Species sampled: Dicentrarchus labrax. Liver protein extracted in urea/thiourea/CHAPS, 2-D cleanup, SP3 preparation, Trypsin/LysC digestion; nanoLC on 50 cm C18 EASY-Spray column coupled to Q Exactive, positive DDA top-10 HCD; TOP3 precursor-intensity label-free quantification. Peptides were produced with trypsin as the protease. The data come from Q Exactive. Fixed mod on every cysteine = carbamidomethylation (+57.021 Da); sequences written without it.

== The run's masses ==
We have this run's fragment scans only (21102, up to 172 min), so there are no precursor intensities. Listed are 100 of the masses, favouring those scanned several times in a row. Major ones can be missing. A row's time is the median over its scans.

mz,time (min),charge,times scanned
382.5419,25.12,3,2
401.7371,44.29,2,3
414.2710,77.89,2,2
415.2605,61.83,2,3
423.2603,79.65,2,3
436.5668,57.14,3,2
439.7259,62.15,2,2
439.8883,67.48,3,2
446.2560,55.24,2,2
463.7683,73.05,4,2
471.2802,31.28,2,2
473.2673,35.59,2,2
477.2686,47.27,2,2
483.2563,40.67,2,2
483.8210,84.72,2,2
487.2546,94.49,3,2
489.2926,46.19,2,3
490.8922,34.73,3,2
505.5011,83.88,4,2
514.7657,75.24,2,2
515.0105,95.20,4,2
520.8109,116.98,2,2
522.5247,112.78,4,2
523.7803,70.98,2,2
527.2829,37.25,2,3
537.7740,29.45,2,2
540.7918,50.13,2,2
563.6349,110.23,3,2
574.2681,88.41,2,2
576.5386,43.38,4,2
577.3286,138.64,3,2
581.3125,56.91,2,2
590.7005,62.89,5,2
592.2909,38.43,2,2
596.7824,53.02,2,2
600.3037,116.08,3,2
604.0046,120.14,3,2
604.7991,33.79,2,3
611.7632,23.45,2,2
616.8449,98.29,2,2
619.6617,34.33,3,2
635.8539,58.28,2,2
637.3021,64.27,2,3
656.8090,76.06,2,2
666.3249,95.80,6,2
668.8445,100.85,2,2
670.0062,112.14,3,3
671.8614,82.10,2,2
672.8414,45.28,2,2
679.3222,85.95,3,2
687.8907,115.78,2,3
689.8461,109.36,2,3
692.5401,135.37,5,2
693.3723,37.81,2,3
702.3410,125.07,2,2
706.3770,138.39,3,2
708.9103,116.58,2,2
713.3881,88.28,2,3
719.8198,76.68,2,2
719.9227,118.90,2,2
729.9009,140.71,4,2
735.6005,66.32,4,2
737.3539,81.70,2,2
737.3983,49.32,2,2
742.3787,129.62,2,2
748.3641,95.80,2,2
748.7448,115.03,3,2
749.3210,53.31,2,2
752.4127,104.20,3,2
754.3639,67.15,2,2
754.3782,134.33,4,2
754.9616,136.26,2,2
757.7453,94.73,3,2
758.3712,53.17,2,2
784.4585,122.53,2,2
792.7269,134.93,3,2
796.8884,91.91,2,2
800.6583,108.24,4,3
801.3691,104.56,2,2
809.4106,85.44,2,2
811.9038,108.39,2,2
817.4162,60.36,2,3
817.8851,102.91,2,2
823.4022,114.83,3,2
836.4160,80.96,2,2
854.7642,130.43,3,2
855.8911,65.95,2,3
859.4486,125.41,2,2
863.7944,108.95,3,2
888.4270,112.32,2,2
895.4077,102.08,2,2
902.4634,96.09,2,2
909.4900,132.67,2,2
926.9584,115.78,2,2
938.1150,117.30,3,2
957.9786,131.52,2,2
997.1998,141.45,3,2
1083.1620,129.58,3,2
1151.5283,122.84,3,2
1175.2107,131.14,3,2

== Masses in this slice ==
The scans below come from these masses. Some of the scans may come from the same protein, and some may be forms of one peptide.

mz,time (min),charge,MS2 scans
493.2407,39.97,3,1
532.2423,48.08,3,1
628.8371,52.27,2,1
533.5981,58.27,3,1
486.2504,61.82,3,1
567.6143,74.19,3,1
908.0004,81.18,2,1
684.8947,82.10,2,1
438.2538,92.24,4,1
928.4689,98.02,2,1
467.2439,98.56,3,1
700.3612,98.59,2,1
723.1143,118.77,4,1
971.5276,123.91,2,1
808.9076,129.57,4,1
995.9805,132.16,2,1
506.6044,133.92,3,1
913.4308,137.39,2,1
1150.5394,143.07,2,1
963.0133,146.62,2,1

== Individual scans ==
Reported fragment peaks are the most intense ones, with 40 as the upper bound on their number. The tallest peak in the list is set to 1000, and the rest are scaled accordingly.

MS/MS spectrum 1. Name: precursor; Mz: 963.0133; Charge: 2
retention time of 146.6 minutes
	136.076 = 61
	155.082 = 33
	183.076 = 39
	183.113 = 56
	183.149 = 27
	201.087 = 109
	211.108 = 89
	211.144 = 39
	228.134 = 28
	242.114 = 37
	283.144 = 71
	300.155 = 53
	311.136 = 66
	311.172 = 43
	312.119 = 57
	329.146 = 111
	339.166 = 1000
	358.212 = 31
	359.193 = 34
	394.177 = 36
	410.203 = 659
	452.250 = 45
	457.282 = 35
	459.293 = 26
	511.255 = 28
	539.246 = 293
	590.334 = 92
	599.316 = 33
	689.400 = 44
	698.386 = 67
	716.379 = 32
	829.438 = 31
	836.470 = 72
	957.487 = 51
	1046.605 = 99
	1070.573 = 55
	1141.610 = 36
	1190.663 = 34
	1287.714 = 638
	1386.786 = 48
What each peak is:
int(PG) 155.08
int(AE-H2O) 183.08
a2 183.11
int(PI-CO) 183.15
int(AE) 201.09
b2 211.11
int(PI) 211.14
int(VQ) 228.13
int(PGS) 242.11
int(AEV) 300.16
int(QAE-H2O) 311.14
a3 311.17
int(QAE) 329.15
b3 339.17
int(PIF) 358.21
b4 410.20
int(PGSPI) 452.25
int(PIFV) 457.28
y4 459.29
a5 511.26
b5 539.25
y5 590.33
int(PGSPIF) 599.32
y6 689.40
int(PIFVMQ) 716.38
y7 836.47
y9 1046.61
y11 1190.66
y12 1287.71
y13 1386.79
Likeliest peptide: [Gln->pyro-Glu]-QVQAEVPGSPIFVMQLAK
Estimated probability: 99%
From: acetyl-CoA carboxylase (acaca, A0A8C4HG19)

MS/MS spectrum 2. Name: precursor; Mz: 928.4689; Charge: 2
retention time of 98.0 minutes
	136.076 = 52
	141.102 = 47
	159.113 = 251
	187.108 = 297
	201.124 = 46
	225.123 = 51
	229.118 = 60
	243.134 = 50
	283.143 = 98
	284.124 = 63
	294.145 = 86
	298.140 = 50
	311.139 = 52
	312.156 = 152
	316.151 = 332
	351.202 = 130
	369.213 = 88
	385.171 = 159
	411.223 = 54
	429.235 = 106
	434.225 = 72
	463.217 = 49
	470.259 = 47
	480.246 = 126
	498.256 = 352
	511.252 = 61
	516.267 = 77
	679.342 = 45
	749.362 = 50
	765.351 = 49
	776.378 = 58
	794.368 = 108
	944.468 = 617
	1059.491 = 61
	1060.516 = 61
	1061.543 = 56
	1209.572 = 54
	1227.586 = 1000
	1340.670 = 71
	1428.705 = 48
What each peak is:
a2 159.11
b2 187.11
y2-NH3 201.12
int(EL-H2O) 225.12
int(VE) 229.12
int(EL) 243.13
int(PAD) 284.12
b3-H2O 298.14
b3 316.15
int(SIPA) 369.21
b4-H2O 411.22
b4 429.24
y4 434.23
b5-H2O 498.26
int(PANLD) 511.25
b5 516.27
y7 776.38
y9 944.47
y10 1059.49
y12-H2O 1209.57
y12 1227.59
y13 1340.67
Likeliest peptide: SVELSIPADPANLDSEAK
Estimated probability: 99%
From: acetyl-CoA carboxylase (acaca, A0A8C4HG19)

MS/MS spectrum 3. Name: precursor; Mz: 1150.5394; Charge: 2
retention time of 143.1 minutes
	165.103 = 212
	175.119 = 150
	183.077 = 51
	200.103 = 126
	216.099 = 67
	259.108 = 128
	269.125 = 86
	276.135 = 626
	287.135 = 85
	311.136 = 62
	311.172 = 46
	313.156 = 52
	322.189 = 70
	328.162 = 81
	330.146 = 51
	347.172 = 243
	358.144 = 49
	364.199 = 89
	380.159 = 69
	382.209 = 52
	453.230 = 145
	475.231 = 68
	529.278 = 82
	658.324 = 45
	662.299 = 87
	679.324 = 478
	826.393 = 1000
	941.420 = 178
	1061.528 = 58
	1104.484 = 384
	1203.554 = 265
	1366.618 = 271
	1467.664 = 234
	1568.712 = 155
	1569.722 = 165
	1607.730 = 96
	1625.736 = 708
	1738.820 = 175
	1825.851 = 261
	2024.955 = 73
What each peak is:
y1 175.12
int(QA) 200.10
int(QS) 216.10
b2-NH3 259.11
int(AQS-H2O) 269.13
b2 276.14
int(AQS) 287.14
y2 322.19
int(QAQ) 328.16
b3-NH3 330.15
b3 347.17
int(PEM) 358.14
y3 453.23
b4 475.23
b6-NH3 658.32
y5-NH3 662.30
y5 679.32
y6 826.39
y7 941.42
y8 1104.48
y9 1203.55
y10 1366.62
y11 1467.66
y12 1568.71
y12 M+1 1569.72
y13-H2O 1607.73
y13 1625.74
y14 1738.82
y15 1825.85
y17 2024.96
Likeliest peptide: FQAQSLGTTYVYDFPEMFR
Estimated probability: 99%
From: acetyl-CoA carboxylase (acaca, A0A8C4HG19)

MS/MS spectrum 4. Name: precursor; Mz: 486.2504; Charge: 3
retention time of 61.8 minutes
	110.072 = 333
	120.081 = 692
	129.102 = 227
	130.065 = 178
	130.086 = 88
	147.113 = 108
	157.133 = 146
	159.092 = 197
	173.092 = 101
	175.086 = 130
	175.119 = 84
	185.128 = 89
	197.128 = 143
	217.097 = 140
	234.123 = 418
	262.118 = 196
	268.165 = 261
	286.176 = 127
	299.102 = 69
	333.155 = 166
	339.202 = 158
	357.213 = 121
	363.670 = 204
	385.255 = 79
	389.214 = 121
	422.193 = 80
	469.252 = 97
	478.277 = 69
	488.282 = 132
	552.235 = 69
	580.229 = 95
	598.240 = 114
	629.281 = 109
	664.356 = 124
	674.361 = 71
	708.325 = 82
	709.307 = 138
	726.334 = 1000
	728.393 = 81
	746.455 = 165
What each peak is:
immonium H 110.07
immonium F 120.08
y1-H2O 129.10
y1-NH3 130.09
y1 147.11
int(AL-CO) 157.13
int(TA) 173.09
int(AL) 185.13
a2 234.12
b2 262.12
int(ALT-H2O) 268.17
int(ALT) 286.18
b3 333.16
int(ALTA) 357.21
y6 2+ 363.67
y4 469.25
int(PCANH) 580.23
y5 629.28
y6-NH3 709.31
y6 726.33
Likeliest peptide: NFALTAIPCANHK
Estimated probability: 99%
From: acetyl-CoA carboxylase (acaca, A0A8C4HG19)

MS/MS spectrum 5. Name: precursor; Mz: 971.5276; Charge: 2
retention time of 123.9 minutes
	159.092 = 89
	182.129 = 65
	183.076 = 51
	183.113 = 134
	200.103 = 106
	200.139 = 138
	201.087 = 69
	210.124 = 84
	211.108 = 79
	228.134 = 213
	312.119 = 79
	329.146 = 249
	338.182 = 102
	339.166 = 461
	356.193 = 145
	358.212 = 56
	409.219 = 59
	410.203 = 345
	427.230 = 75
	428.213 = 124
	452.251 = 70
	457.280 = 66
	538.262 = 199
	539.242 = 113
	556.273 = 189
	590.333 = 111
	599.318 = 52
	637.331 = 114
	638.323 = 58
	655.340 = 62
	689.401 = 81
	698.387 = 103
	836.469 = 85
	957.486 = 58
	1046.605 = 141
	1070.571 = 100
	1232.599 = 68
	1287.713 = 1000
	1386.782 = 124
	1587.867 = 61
Compared with scan 1, the neutral mass is about 17.03 Da heavier. Recurring here: scan 1's y5, y6, y7, y9, y12 and y13. Shifted by that mass: that scan's b2 to 228.13, b3 to 356.19, b4 to 427.23, b5 to 556.27.
What each peak is:
int(AE-H2O) 183.08
int(QA) 200.10
a2 200.14
int(AE) 201.09
b2-H2O 210.12
b2-NH3 211.11
b2 228.13
int(QAE) 329.15
b3-H2O 338.18
b3-NH3 339.17
b3 356.19
int(PIF) 358.21
b4-H2O 409.22
b4-NH3 410.20
b4 427.23
int(VQAE) 428.21
int(PGSPI) 452.25
int(PIFV) 457.28
b5-H2O 538.26
b5-NH3 539.24
b5 556.27
y5 590.33
int(PGSPIF) 599.32
b6-H2O 637.33
b6 655.34
y6 689.40
y7 836.47
y9 1046.61
y12 1287.71
y13 1386.78
Likeliest peptide: QVQAEVPGSPIFVMQLAK
Estimated probability: 99%
From: acetyl-CoA carboxylase (acaca, A0A8C4HG19)

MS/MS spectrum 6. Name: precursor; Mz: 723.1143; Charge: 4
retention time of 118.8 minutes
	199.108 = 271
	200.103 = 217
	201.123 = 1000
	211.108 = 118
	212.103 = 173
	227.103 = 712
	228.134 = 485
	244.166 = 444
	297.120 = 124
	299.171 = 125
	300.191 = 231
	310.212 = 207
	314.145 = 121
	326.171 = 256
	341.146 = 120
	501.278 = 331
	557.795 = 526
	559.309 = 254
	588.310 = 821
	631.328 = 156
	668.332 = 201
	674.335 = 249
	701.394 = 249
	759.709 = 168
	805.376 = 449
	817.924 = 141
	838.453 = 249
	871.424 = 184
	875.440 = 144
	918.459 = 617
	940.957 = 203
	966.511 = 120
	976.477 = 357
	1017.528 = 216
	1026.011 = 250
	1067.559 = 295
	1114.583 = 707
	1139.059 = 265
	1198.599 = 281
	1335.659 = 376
What each peak is:
int(PT) 199.11
int(QA) 200.10
b2 201.12
int(NP) 212.10
int(PE) 227.10
int(VQ) 228.13
int(VQA) 299.17
b3 300.19
int(QAN) 314.15
int(PEV) 326.17
int(NPE) 341.15
y4 501.28
y5 588.31
y11 2+ 668.33
y6 701.39
y20 3+ 759.71
y14 2+ 817.92
y7 838.45
y15 2+ 875.44
y16 2+ 940.96
y8 966.51
y17 2+ 976.48
y18 2+ 1026.01
y9 1067.56
y20 2+ 1139.06
y10 1198.60
y11 1335.66
Likeliest peptide: SLVQANPEVAMDSIVHMTQHISPTQR
Estimated probability: 99%
From: acetyl-CoA carboxylase (acaca, A0A8C4HG19)

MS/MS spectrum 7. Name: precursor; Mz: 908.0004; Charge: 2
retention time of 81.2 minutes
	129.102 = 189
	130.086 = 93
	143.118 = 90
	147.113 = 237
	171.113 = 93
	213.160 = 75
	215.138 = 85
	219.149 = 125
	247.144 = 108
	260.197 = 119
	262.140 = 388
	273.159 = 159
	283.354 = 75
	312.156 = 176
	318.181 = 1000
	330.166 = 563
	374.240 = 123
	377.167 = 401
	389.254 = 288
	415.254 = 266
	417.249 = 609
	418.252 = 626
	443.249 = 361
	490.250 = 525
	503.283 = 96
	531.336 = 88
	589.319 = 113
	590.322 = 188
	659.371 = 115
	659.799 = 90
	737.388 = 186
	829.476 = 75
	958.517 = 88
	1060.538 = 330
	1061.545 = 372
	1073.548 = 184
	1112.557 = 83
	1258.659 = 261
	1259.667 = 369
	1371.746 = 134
What each peak is:
y1-H2O 129.10
y1-NH3 130.09
y1 147.11
b2 215.14
y2 260.20
b3-H2O 312.16
b3 330.17
y3 374.24
a4 415.25
b4 443.25
y4 503.28
y6 659.37
y8 829.48
y9 958.52
y10 1073.55
y12 1258.66
y12 M+1 1259.67
y13 1371.75
Likeliest peptide: ITDIIGKDEGLGVENLK with an M+1 precursor
Estimated probability: 99%
From: acetyl-CoA carboxylase (acaca, A0A8C4HG19)

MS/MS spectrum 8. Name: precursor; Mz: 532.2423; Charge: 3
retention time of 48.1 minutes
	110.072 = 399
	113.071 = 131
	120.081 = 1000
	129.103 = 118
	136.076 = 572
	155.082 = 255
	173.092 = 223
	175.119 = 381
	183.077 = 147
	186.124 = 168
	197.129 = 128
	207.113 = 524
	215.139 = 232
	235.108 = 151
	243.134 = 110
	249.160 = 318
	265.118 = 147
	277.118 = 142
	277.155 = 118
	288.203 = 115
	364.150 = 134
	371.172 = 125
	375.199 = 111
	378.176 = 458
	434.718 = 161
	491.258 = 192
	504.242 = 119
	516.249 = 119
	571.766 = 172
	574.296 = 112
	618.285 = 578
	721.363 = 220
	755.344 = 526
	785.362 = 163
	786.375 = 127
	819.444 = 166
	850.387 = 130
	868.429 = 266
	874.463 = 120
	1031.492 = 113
What each peak is:
immonium H 110.07
immonium F 120.08
immonium Y 136.08
a2 173.09
y1 175.12
b2-H2O 183.08
int(SF-CO) 207.11
int(SF) 235.11
int(YL-CO) 249.16
int(FE) 277.12
int(YL) 277.16
int(SFE) 364.15
y3 375.20
y6 2+ 378.18
y7 2+ 434.72
y4 504.24
y8 2+ 516.25
y9-H2O 2+ 571.77
y5 618.29
y6 755.34
y7 868.43
y8 1031.49
Likeliest peptide: EASFEYLHNEAER
Estimated probability: 99%
From: acetyl-CoA carboxylase (acaca, A0A8C4HG19)

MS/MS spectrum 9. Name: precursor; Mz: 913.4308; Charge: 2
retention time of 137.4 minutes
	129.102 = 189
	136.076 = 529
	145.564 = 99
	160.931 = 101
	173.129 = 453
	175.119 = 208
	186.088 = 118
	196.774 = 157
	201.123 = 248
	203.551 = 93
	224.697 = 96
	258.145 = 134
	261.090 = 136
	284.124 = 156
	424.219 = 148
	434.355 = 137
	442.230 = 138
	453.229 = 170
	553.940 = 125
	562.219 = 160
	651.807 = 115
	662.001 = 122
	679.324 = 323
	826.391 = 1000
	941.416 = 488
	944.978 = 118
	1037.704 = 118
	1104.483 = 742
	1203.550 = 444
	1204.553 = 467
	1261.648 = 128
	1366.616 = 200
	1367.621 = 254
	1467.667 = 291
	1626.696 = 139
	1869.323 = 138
Relative to scan 3, the neutral mass is about 474.22 Da lighter. Shared peaks include that scan's y3, y5, y6, y7, y8, y9, y10 and y11.
What each peak is:
immonium Y 136.08
a2 173.13
y1 175.12
b2 201.12
b3 258.15
int(EM) 261.09
b5-H2O 442.23
y3 453.23
y5 679.32
y6 826.39
y7 941.42
y8 1104.48
y9 1203.55
y9 M+1 1204.55
y10 1366.62
y10 M+1 1367.62
y11 1467.67
Likeliest peptide: SLGTTYVYDFPEMFR
Estimated probability: 99%
From: acetyl-CoA carboxylase (acaca, A0A8C4HG19)

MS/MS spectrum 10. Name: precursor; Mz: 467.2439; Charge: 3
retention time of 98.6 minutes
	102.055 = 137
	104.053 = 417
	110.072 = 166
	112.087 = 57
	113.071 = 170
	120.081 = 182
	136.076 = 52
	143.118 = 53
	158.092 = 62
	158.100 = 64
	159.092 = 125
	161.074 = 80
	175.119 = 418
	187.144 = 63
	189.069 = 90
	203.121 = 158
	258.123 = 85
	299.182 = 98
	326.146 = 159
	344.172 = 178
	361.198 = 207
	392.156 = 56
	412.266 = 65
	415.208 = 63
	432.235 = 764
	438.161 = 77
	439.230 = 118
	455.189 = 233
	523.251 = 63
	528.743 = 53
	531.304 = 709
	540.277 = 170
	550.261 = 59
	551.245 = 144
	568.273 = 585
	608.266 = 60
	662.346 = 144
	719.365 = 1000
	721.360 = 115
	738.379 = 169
What each peak is:
immonium E 102.06
immonium M 104.05
immonium R-NH3 112.09
y1-NH3 158.09
immonium W 159.09
int(GM-CO) 161.07
y1 175.12
int(GM) 189.07
int(AW) 258.12
int(PGGN) 326.15
y2-NH3 344.17
y2 361.20
y3-NH3 415.21
y3 432.24
b5 439.23
int(PGGNE) 455.19
y4 531.30
a6 540.28
b6-H2O 550.26
b6-NH3 551.25
b6 568.27
y5 662.35
y6 719.37
b8 738.38
Likeliest peptide: LPGGNEIGMVAWR
Estimated probability: 99%
From: acetyl-CoA carboxylase (acaca, A0A8C4HG19)

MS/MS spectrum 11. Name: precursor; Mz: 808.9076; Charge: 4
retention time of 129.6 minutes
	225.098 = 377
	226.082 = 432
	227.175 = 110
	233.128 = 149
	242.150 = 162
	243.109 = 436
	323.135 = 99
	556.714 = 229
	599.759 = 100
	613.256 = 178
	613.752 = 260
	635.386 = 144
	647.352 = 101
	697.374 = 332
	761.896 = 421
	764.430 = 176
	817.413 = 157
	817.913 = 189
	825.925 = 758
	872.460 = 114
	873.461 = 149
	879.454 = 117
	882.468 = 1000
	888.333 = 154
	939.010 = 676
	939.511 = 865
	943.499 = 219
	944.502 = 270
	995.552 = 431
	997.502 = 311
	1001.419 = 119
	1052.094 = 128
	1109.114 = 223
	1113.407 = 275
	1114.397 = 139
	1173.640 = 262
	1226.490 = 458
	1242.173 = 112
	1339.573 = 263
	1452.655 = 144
What each peak is:
b2-H2O 225.10
b2-NH3 226.08
int(LL) 227.18
int(LQ) 242.15
b2 243.11
b3-NH3 323.14
b9-H2O 2+ 556.71
b10-H2O 2+ 613.26
b10-NH3 2+ 613.75
y5 635.39
y12 2+ 697.37
y13 2+ 761.90
y6 764.43
y14-NH3 2+ 817.41
y14-NH3 2+ M+1 817.91
y14 2+ 825.93
y15-H2O 2+ 873.46
y7 879.45
y15 2+ 882.47
y16 2+ 939.01
y16 2+ M+1 939.51
y17 2+ 995.55
y25 3+ 997.50
y18 2+ 1052.09
y19 2+ 1109.11
b9-NH3 1113.41
y20 2+ 1173.64
b10-NH3 1226.49
y21 2+ 1242.17
b11-NH3 1339.57
b12-NH3 1452.66
Likeliest peptide: QNPYSCHENLLLLQETSAVRDELLAYR
Estimated probability: 99%
From: N-acetyltaurine hydrolase (A0A8C4HB12)

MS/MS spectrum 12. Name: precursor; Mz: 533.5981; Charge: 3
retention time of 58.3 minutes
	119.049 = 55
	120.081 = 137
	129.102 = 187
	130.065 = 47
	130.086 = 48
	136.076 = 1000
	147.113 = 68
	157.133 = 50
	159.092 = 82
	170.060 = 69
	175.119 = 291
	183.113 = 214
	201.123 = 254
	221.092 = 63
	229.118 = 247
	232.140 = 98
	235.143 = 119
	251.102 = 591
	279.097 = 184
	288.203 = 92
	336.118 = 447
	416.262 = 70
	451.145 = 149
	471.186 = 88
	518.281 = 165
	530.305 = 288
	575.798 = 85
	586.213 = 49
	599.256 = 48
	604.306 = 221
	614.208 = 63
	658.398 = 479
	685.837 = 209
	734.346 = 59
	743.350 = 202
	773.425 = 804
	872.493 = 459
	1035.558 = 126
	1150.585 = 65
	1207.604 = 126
What each peak is:
immonium Y 136.08
y1 175.12
a2 201.12
int(YG) 221.09
b2 229.12
int(DY-CO) 251.10
int(DY) 279.10
y2 288.20
int(DYG) 336.12
y3 416.26
int(DYGD) 451.15
y8 2+ 518.28
y4 530.31
y9 2+ 575.80
y10 2+ 604.31
y5 658.40
y11 2+ 685.84
y12-H2O 2+ 734.35
y12 2+ 743.35
y6 773.43
y7 872.49
y8 1035.56
y9 1150.59
y10 1207.60
Likeliest peptide: IDYGDYVDKNQIR
Estimated probability: 99%
From: Single-stranded DNA binding protein 1 (ssbp1, A0A8P4K669)

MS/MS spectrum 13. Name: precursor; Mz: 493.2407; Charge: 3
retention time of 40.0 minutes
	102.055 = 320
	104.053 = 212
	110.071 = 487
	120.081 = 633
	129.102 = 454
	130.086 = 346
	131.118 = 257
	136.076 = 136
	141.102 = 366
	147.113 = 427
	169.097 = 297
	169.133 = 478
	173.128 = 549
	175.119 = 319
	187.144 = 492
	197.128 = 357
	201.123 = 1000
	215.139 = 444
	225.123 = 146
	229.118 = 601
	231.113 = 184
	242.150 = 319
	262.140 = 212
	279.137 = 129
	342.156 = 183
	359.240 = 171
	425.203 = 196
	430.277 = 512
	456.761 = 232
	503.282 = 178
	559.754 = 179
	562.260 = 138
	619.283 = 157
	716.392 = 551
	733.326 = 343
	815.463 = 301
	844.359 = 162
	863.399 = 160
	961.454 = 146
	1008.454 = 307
What each peak is:
immonium E 102.06
immonium H 110.07
immonium F 120.08
y1-H2O 129.10
y1-NH3 130.09
immonium Y 136.08
y1 147.11
a2 201.12
b2 229.12
int(IQ) 242.15
y2 262.14
y3 425.20
y9-H2O 2+ 559.75
y4 562.26
y5 619.28
y6 733.33
y7-NH3 844.36
y8 1008.45
Likeliest peptide: VEIQFQNGHYDK
Estimated probability: 99%
From: acetyl-CoA carboxylase (acaca, A0A8C4HG19)

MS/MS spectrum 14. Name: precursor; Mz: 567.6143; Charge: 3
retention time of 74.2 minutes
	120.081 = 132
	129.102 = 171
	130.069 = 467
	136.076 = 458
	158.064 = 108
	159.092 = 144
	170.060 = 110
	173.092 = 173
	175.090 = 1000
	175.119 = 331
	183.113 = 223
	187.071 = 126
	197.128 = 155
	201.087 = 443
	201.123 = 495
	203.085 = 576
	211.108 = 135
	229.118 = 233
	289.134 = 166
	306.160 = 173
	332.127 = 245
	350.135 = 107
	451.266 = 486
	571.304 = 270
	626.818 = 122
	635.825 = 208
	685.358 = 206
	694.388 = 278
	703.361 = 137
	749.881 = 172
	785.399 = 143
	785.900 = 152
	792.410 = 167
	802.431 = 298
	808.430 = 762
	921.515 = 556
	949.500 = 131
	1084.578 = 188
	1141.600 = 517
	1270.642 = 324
What each peak is:
immonium Y 136.08
int(AE-CO) 173.09
a2 175.09
y1 175.12
int(EG) 187.07
int(AE) 201.09
int(EV-CO) 201.12
b2 203.09
int(EV-H2O) 211.11
int(EV) 229.12
b3 332.13
int(EGY) 350.14
y3 451.27
y9 2+ 571.30
y10-H2O 2+ 626.82
y10 2+ 635.83
y11 2+ 685.36
y5 694.39
y12 2+ 749.88
y13 2+ 785.40
y13 2+ M+1 785.90
y6 808.43
y7 921.52
y8 1084.58
y9 1141.60
y10 1270.64
Likeliest peptide: MAEVEGYINKDYLR
Estimated probability: 99%
From: Serpin domain-containing protein (LOC127368456, A0A8C4H2Q1)

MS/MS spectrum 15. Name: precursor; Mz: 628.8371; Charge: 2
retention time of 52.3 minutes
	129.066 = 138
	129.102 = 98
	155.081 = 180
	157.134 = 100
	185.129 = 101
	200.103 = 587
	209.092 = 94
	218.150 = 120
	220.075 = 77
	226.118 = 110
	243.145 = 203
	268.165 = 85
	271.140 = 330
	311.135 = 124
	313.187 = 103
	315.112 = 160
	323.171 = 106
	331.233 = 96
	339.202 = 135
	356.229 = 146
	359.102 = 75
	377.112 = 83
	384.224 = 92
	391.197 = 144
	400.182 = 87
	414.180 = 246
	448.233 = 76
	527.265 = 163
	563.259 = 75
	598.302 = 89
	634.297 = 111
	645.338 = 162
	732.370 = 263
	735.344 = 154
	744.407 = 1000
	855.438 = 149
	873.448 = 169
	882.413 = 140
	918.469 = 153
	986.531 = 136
What each peak is:
b2 129.07
y1-H2O 129.10
int(PG) 155.08
int(AL-CO) 157.13
int(AL) 185.13
b3 200.10
y2 218.15
a4 243.15
b4 271.14
int(GAAL) 313.19
int(PGC) 315.11
y3 331.23
a5 356.23
b5 384.22
int(PGCV) 414.18
int(PGCVI) 527.27
int(PGCVIA) 598.30
y7 744.41
y8-H2O 855.44
y8 873.45
y9 986.53
Likeliest peptide: AGAALEPGCVIAK
Estimated probability: 99%
From: acetyl-CoA carboxylase (acaca, A0A8C4HG19)
Probable co-eluting peptide: CSEFTADICR/2 at m/z 629.76, with b3 377.11, y3 448.23, y4 563.26, y5 634.30, y6 735.34, y7 882.41

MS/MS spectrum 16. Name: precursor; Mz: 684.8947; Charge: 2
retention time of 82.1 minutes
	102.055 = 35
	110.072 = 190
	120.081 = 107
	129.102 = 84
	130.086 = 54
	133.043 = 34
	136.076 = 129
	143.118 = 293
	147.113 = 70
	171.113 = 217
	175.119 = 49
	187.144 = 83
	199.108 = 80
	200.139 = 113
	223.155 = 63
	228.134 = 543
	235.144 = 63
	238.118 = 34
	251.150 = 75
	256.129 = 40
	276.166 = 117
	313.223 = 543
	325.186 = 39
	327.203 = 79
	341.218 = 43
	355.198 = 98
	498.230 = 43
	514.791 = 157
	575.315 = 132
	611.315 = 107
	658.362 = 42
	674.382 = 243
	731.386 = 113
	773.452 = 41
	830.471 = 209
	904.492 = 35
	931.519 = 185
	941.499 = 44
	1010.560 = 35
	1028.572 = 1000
What each peak is:
immonium E 102.06
a2 143.12
b2 171.11
y1 175.12
int(PT) 199.11
a3 200.14
b3 228.13
int(PTG-H2O) 238.12
int(PTG) 256.13
y2 276.17
a4 313.22
int(GGIP) 325.19
int(GVVA) 327.20
b4 341.22
int(PTGV) 355.20
y10 2+ 514.79
y5 575.32
y6 674.38
y7 773.45
y8 830.47
y9 931.52
y10-H2O 1010.56
y10 1028.57
Likeliest peptide: LGGIPTGVVAVETR
Estimated probability: 99%
From: acetyl-CoA carboxylase (acaca, A0A8C4HG19)

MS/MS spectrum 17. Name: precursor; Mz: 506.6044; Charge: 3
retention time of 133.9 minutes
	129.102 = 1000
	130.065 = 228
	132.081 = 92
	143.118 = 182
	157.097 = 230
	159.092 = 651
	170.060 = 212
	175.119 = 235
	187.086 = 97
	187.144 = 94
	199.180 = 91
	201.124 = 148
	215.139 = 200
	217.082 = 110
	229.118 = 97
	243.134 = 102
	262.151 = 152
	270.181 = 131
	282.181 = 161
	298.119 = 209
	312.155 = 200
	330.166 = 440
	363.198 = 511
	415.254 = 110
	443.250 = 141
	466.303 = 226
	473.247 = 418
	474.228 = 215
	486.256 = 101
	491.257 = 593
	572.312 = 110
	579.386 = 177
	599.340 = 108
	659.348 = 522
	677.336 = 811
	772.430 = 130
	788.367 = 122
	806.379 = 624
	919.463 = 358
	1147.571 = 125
What each peak is:
a2 129.10
b2 157.10
immonium W 159.09
y1 175.12
int(IT-CO) 187.14
int(DI-CO) 201.12
int(IT) 215.14
int(TD) 217.08
int(DI) 229.12
int(LE) 243.13
y2 262.15
b3 270.18
y5-H2O 2+ 330.17
y3 363.20
int(ITDI) 443.25
y4-H2O 473.25
y4-NH3 474.23
b5 486.26
y4 491.26
b6 599.34
y5 677.34
y6-H2O 788.37
y6 806.38
y7 919.46
y9 1147.57
Likeliest peptide: GVITDILEWQTSR
Estimated probability: 99%
From: acetyl-CoA carboxylase (acaca, A0A8C4HG19)

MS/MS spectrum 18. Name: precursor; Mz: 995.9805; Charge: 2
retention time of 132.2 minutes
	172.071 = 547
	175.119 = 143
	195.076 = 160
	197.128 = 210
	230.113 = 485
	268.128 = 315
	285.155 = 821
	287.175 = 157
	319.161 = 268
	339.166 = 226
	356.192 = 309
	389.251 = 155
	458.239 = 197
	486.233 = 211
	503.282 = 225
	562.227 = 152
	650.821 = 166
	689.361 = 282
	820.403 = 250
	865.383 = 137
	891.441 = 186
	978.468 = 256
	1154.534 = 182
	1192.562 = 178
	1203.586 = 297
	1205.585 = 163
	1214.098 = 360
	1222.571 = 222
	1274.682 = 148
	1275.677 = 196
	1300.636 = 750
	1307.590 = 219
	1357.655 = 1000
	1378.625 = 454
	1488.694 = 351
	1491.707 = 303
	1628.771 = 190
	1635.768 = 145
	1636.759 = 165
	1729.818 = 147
What each peak is:
b2 172.07
b3-NH3 268.13
b3 285.16
y3 319.16
b4-NH3 339.17
b4 356.19
b5-NH3 486.23
y5 503.28
y12 2+ 650.82
y6 689.36
y7 820.40
y8 891.44
b12-NH3 1154.53
y11 1203.59
y12 1300.64
y13 1357.66
y15 1635.77
y15 M+1 1636.76
b17 1729.82
Likeliest peptide: NGIAFMGPPSQAMWALGDK
Estimated probability: 99%
From: acetyl-CoA carboxylase (acaca, A0A8C4HG19)

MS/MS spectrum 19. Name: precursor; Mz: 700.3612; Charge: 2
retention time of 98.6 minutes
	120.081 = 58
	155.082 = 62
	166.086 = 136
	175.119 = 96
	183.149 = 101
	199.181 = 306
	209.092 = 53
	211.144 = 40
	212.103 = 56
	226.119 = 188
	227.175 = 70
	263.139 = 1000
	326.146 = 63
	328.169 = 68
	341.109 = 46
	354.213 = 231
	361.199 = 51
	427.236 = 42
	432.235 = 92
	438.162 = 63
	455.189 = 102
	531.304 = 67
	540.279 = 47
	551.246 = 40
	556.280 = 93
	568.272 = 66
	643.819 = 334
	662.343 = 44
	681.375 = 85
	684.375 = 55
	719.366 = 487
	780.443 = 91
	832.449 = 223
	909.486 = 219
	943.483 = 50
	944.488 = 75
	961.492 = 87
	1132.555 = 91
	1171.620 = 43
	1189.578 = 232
The same neutral mass as scan 10, in a different charge state and at about the same time. Recurring here: that scan's b6, y1, y2, y3, y4, y5 and y6.
What each peak is:
y1 175.12
a2 183.15
b2 211.14
int(PGG) 212.10
int(PGGN) 326.15
y2 361.20
y3 432.24
int(PGGNE) 455.19
y4 531.30
a6 540.28
b6-NH3 551.25
b6 568.27
y12 2+ 643.82
y5 662.34
y6 719.37
y7 832.45
y8-H2O 943.48
y8 961.49
y10 1132.56
y11 1189.58
Likeliest peptide: LPGGNEIGMVAWR
Estimated probability: 99%
From: acetyl-CoA carboxylase (acaca, A0A8C4HG19)

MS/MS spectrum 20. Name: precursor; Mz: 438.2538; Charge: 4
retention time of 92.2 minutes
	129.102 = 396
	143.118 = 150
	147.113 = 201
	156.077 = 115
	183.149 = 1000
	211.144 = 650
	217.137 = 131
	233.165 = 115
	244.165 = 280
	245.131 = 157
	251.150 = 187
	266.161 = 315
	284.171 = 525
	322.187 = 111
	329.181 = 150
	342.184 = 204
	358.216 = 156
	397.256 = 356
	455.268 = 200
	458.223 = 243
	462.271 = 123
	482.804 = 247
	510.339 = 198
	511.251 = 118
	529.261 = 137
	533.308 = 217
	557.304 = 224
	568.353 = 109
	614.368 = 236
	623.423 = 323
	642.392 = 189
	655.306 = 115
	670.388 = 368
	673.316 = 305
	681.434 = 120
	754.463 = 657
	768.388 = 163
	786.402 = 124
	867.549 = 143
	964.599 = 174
What each peak is:
y1-H2O 129.10
y1 147.11
int(LP-CO) 183.15
int(LP) 211.14
int(IM-CO) 217.14
int(IM) 245.13
int(IH) 251.15
y2-H2O 266.16
y2 284.17
b3 329.18
int(PIM) 342.18
int(IML) 358.22
y3 397.26
int(LPIM) 455.27
b4 458.22
y8 2+ 482.80
y4 510.34
b5-H2O 511.25
b5 529.26
int(PIMLI) 568.35
y5 623.42
b7-H2O 655.31
b7 673.32
int(PIMLII) 681.43
y6 754.46
b8-H2O 768.39
b8 786.40
y7 867.55
y8 964.60
Likeliest peptide: KEAEASGLPIMLIIHK
Estimated probability: 99%
From: Thioredoxin domain-containing protein 12 (txndc12, A0A8P4KKP7)

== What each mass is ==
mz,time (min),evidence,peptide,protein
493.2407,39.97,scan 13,VEIQFQNGHYDK,acaca
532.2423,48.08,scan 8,EASFEYLHNEAER,acaca
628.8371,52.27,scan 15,AGAALEPGCVIAK,acaca
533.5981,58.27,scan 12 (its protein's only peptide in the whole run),IDYGDYVDKNQIR,ssbp1 (rests on one peptide)
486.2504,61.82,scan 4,NFALTAIPCANHK,acaca
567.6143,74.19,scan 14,MAEVEGYINKDYLR,Serpin domain-containing protein (A0A8C4H2Q1)
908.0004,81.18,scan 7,ITDIIGKDEGLGVENLK with an M+1 precursor,acaca
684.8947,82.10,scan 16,LGGIPTGVVAVETR,acaca
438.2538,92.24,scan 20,KEAEASGLPIMLIIHK,txndc12
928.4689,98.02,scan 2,SVELSIPADPANLDSEAK,acaca
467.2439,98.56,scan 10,LPGGNEIGMVAWR,acaca
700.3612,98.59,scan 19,LPGGNEIGMVAWR,acaca
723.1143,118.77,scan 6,SLVQANPEVAMDSIVHMTQHISPTQR,acaca
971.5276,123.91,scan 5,QVQAEVPGSPIFVMQLAK,acaca
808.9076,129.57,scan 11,QNPYSCHENLLLLQETSAVRDELLAYR,N-acetyltaurine hydrolase (A0A8C4HB12)
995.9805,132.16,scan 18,NGIAFMGPPSQAMWALGDK,acaca
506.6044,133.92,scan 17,GVITDILEWQTSR,acaca
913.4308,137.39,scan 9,SLGTTYVYDFPEMFR,acaca
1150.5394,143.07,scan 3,FQAQSLGTTYVYDFPEMFR,acaca
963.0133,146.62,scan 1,[Gln->pyro-Glu]-QVQAEVPGSPIFVMQLAK,acaca

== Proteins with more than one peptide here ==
- Scans 1, 2, 3, 4, 5, 6, 7, 8, 9, 10, 13, 15, 16, 17, 18 and 19: 14 peptides of acetyl-CoA carboxylase (acaca, A0A8C4HG19). These scans cover residues 263-281, 374-391, 843-855, 1035-1046, 1463-1475, 1511-1523, 1670-1688, 1733-1745, 1864-1880, 2060-2091, 2282-2294 and 2388-2413 of its 2429 residues.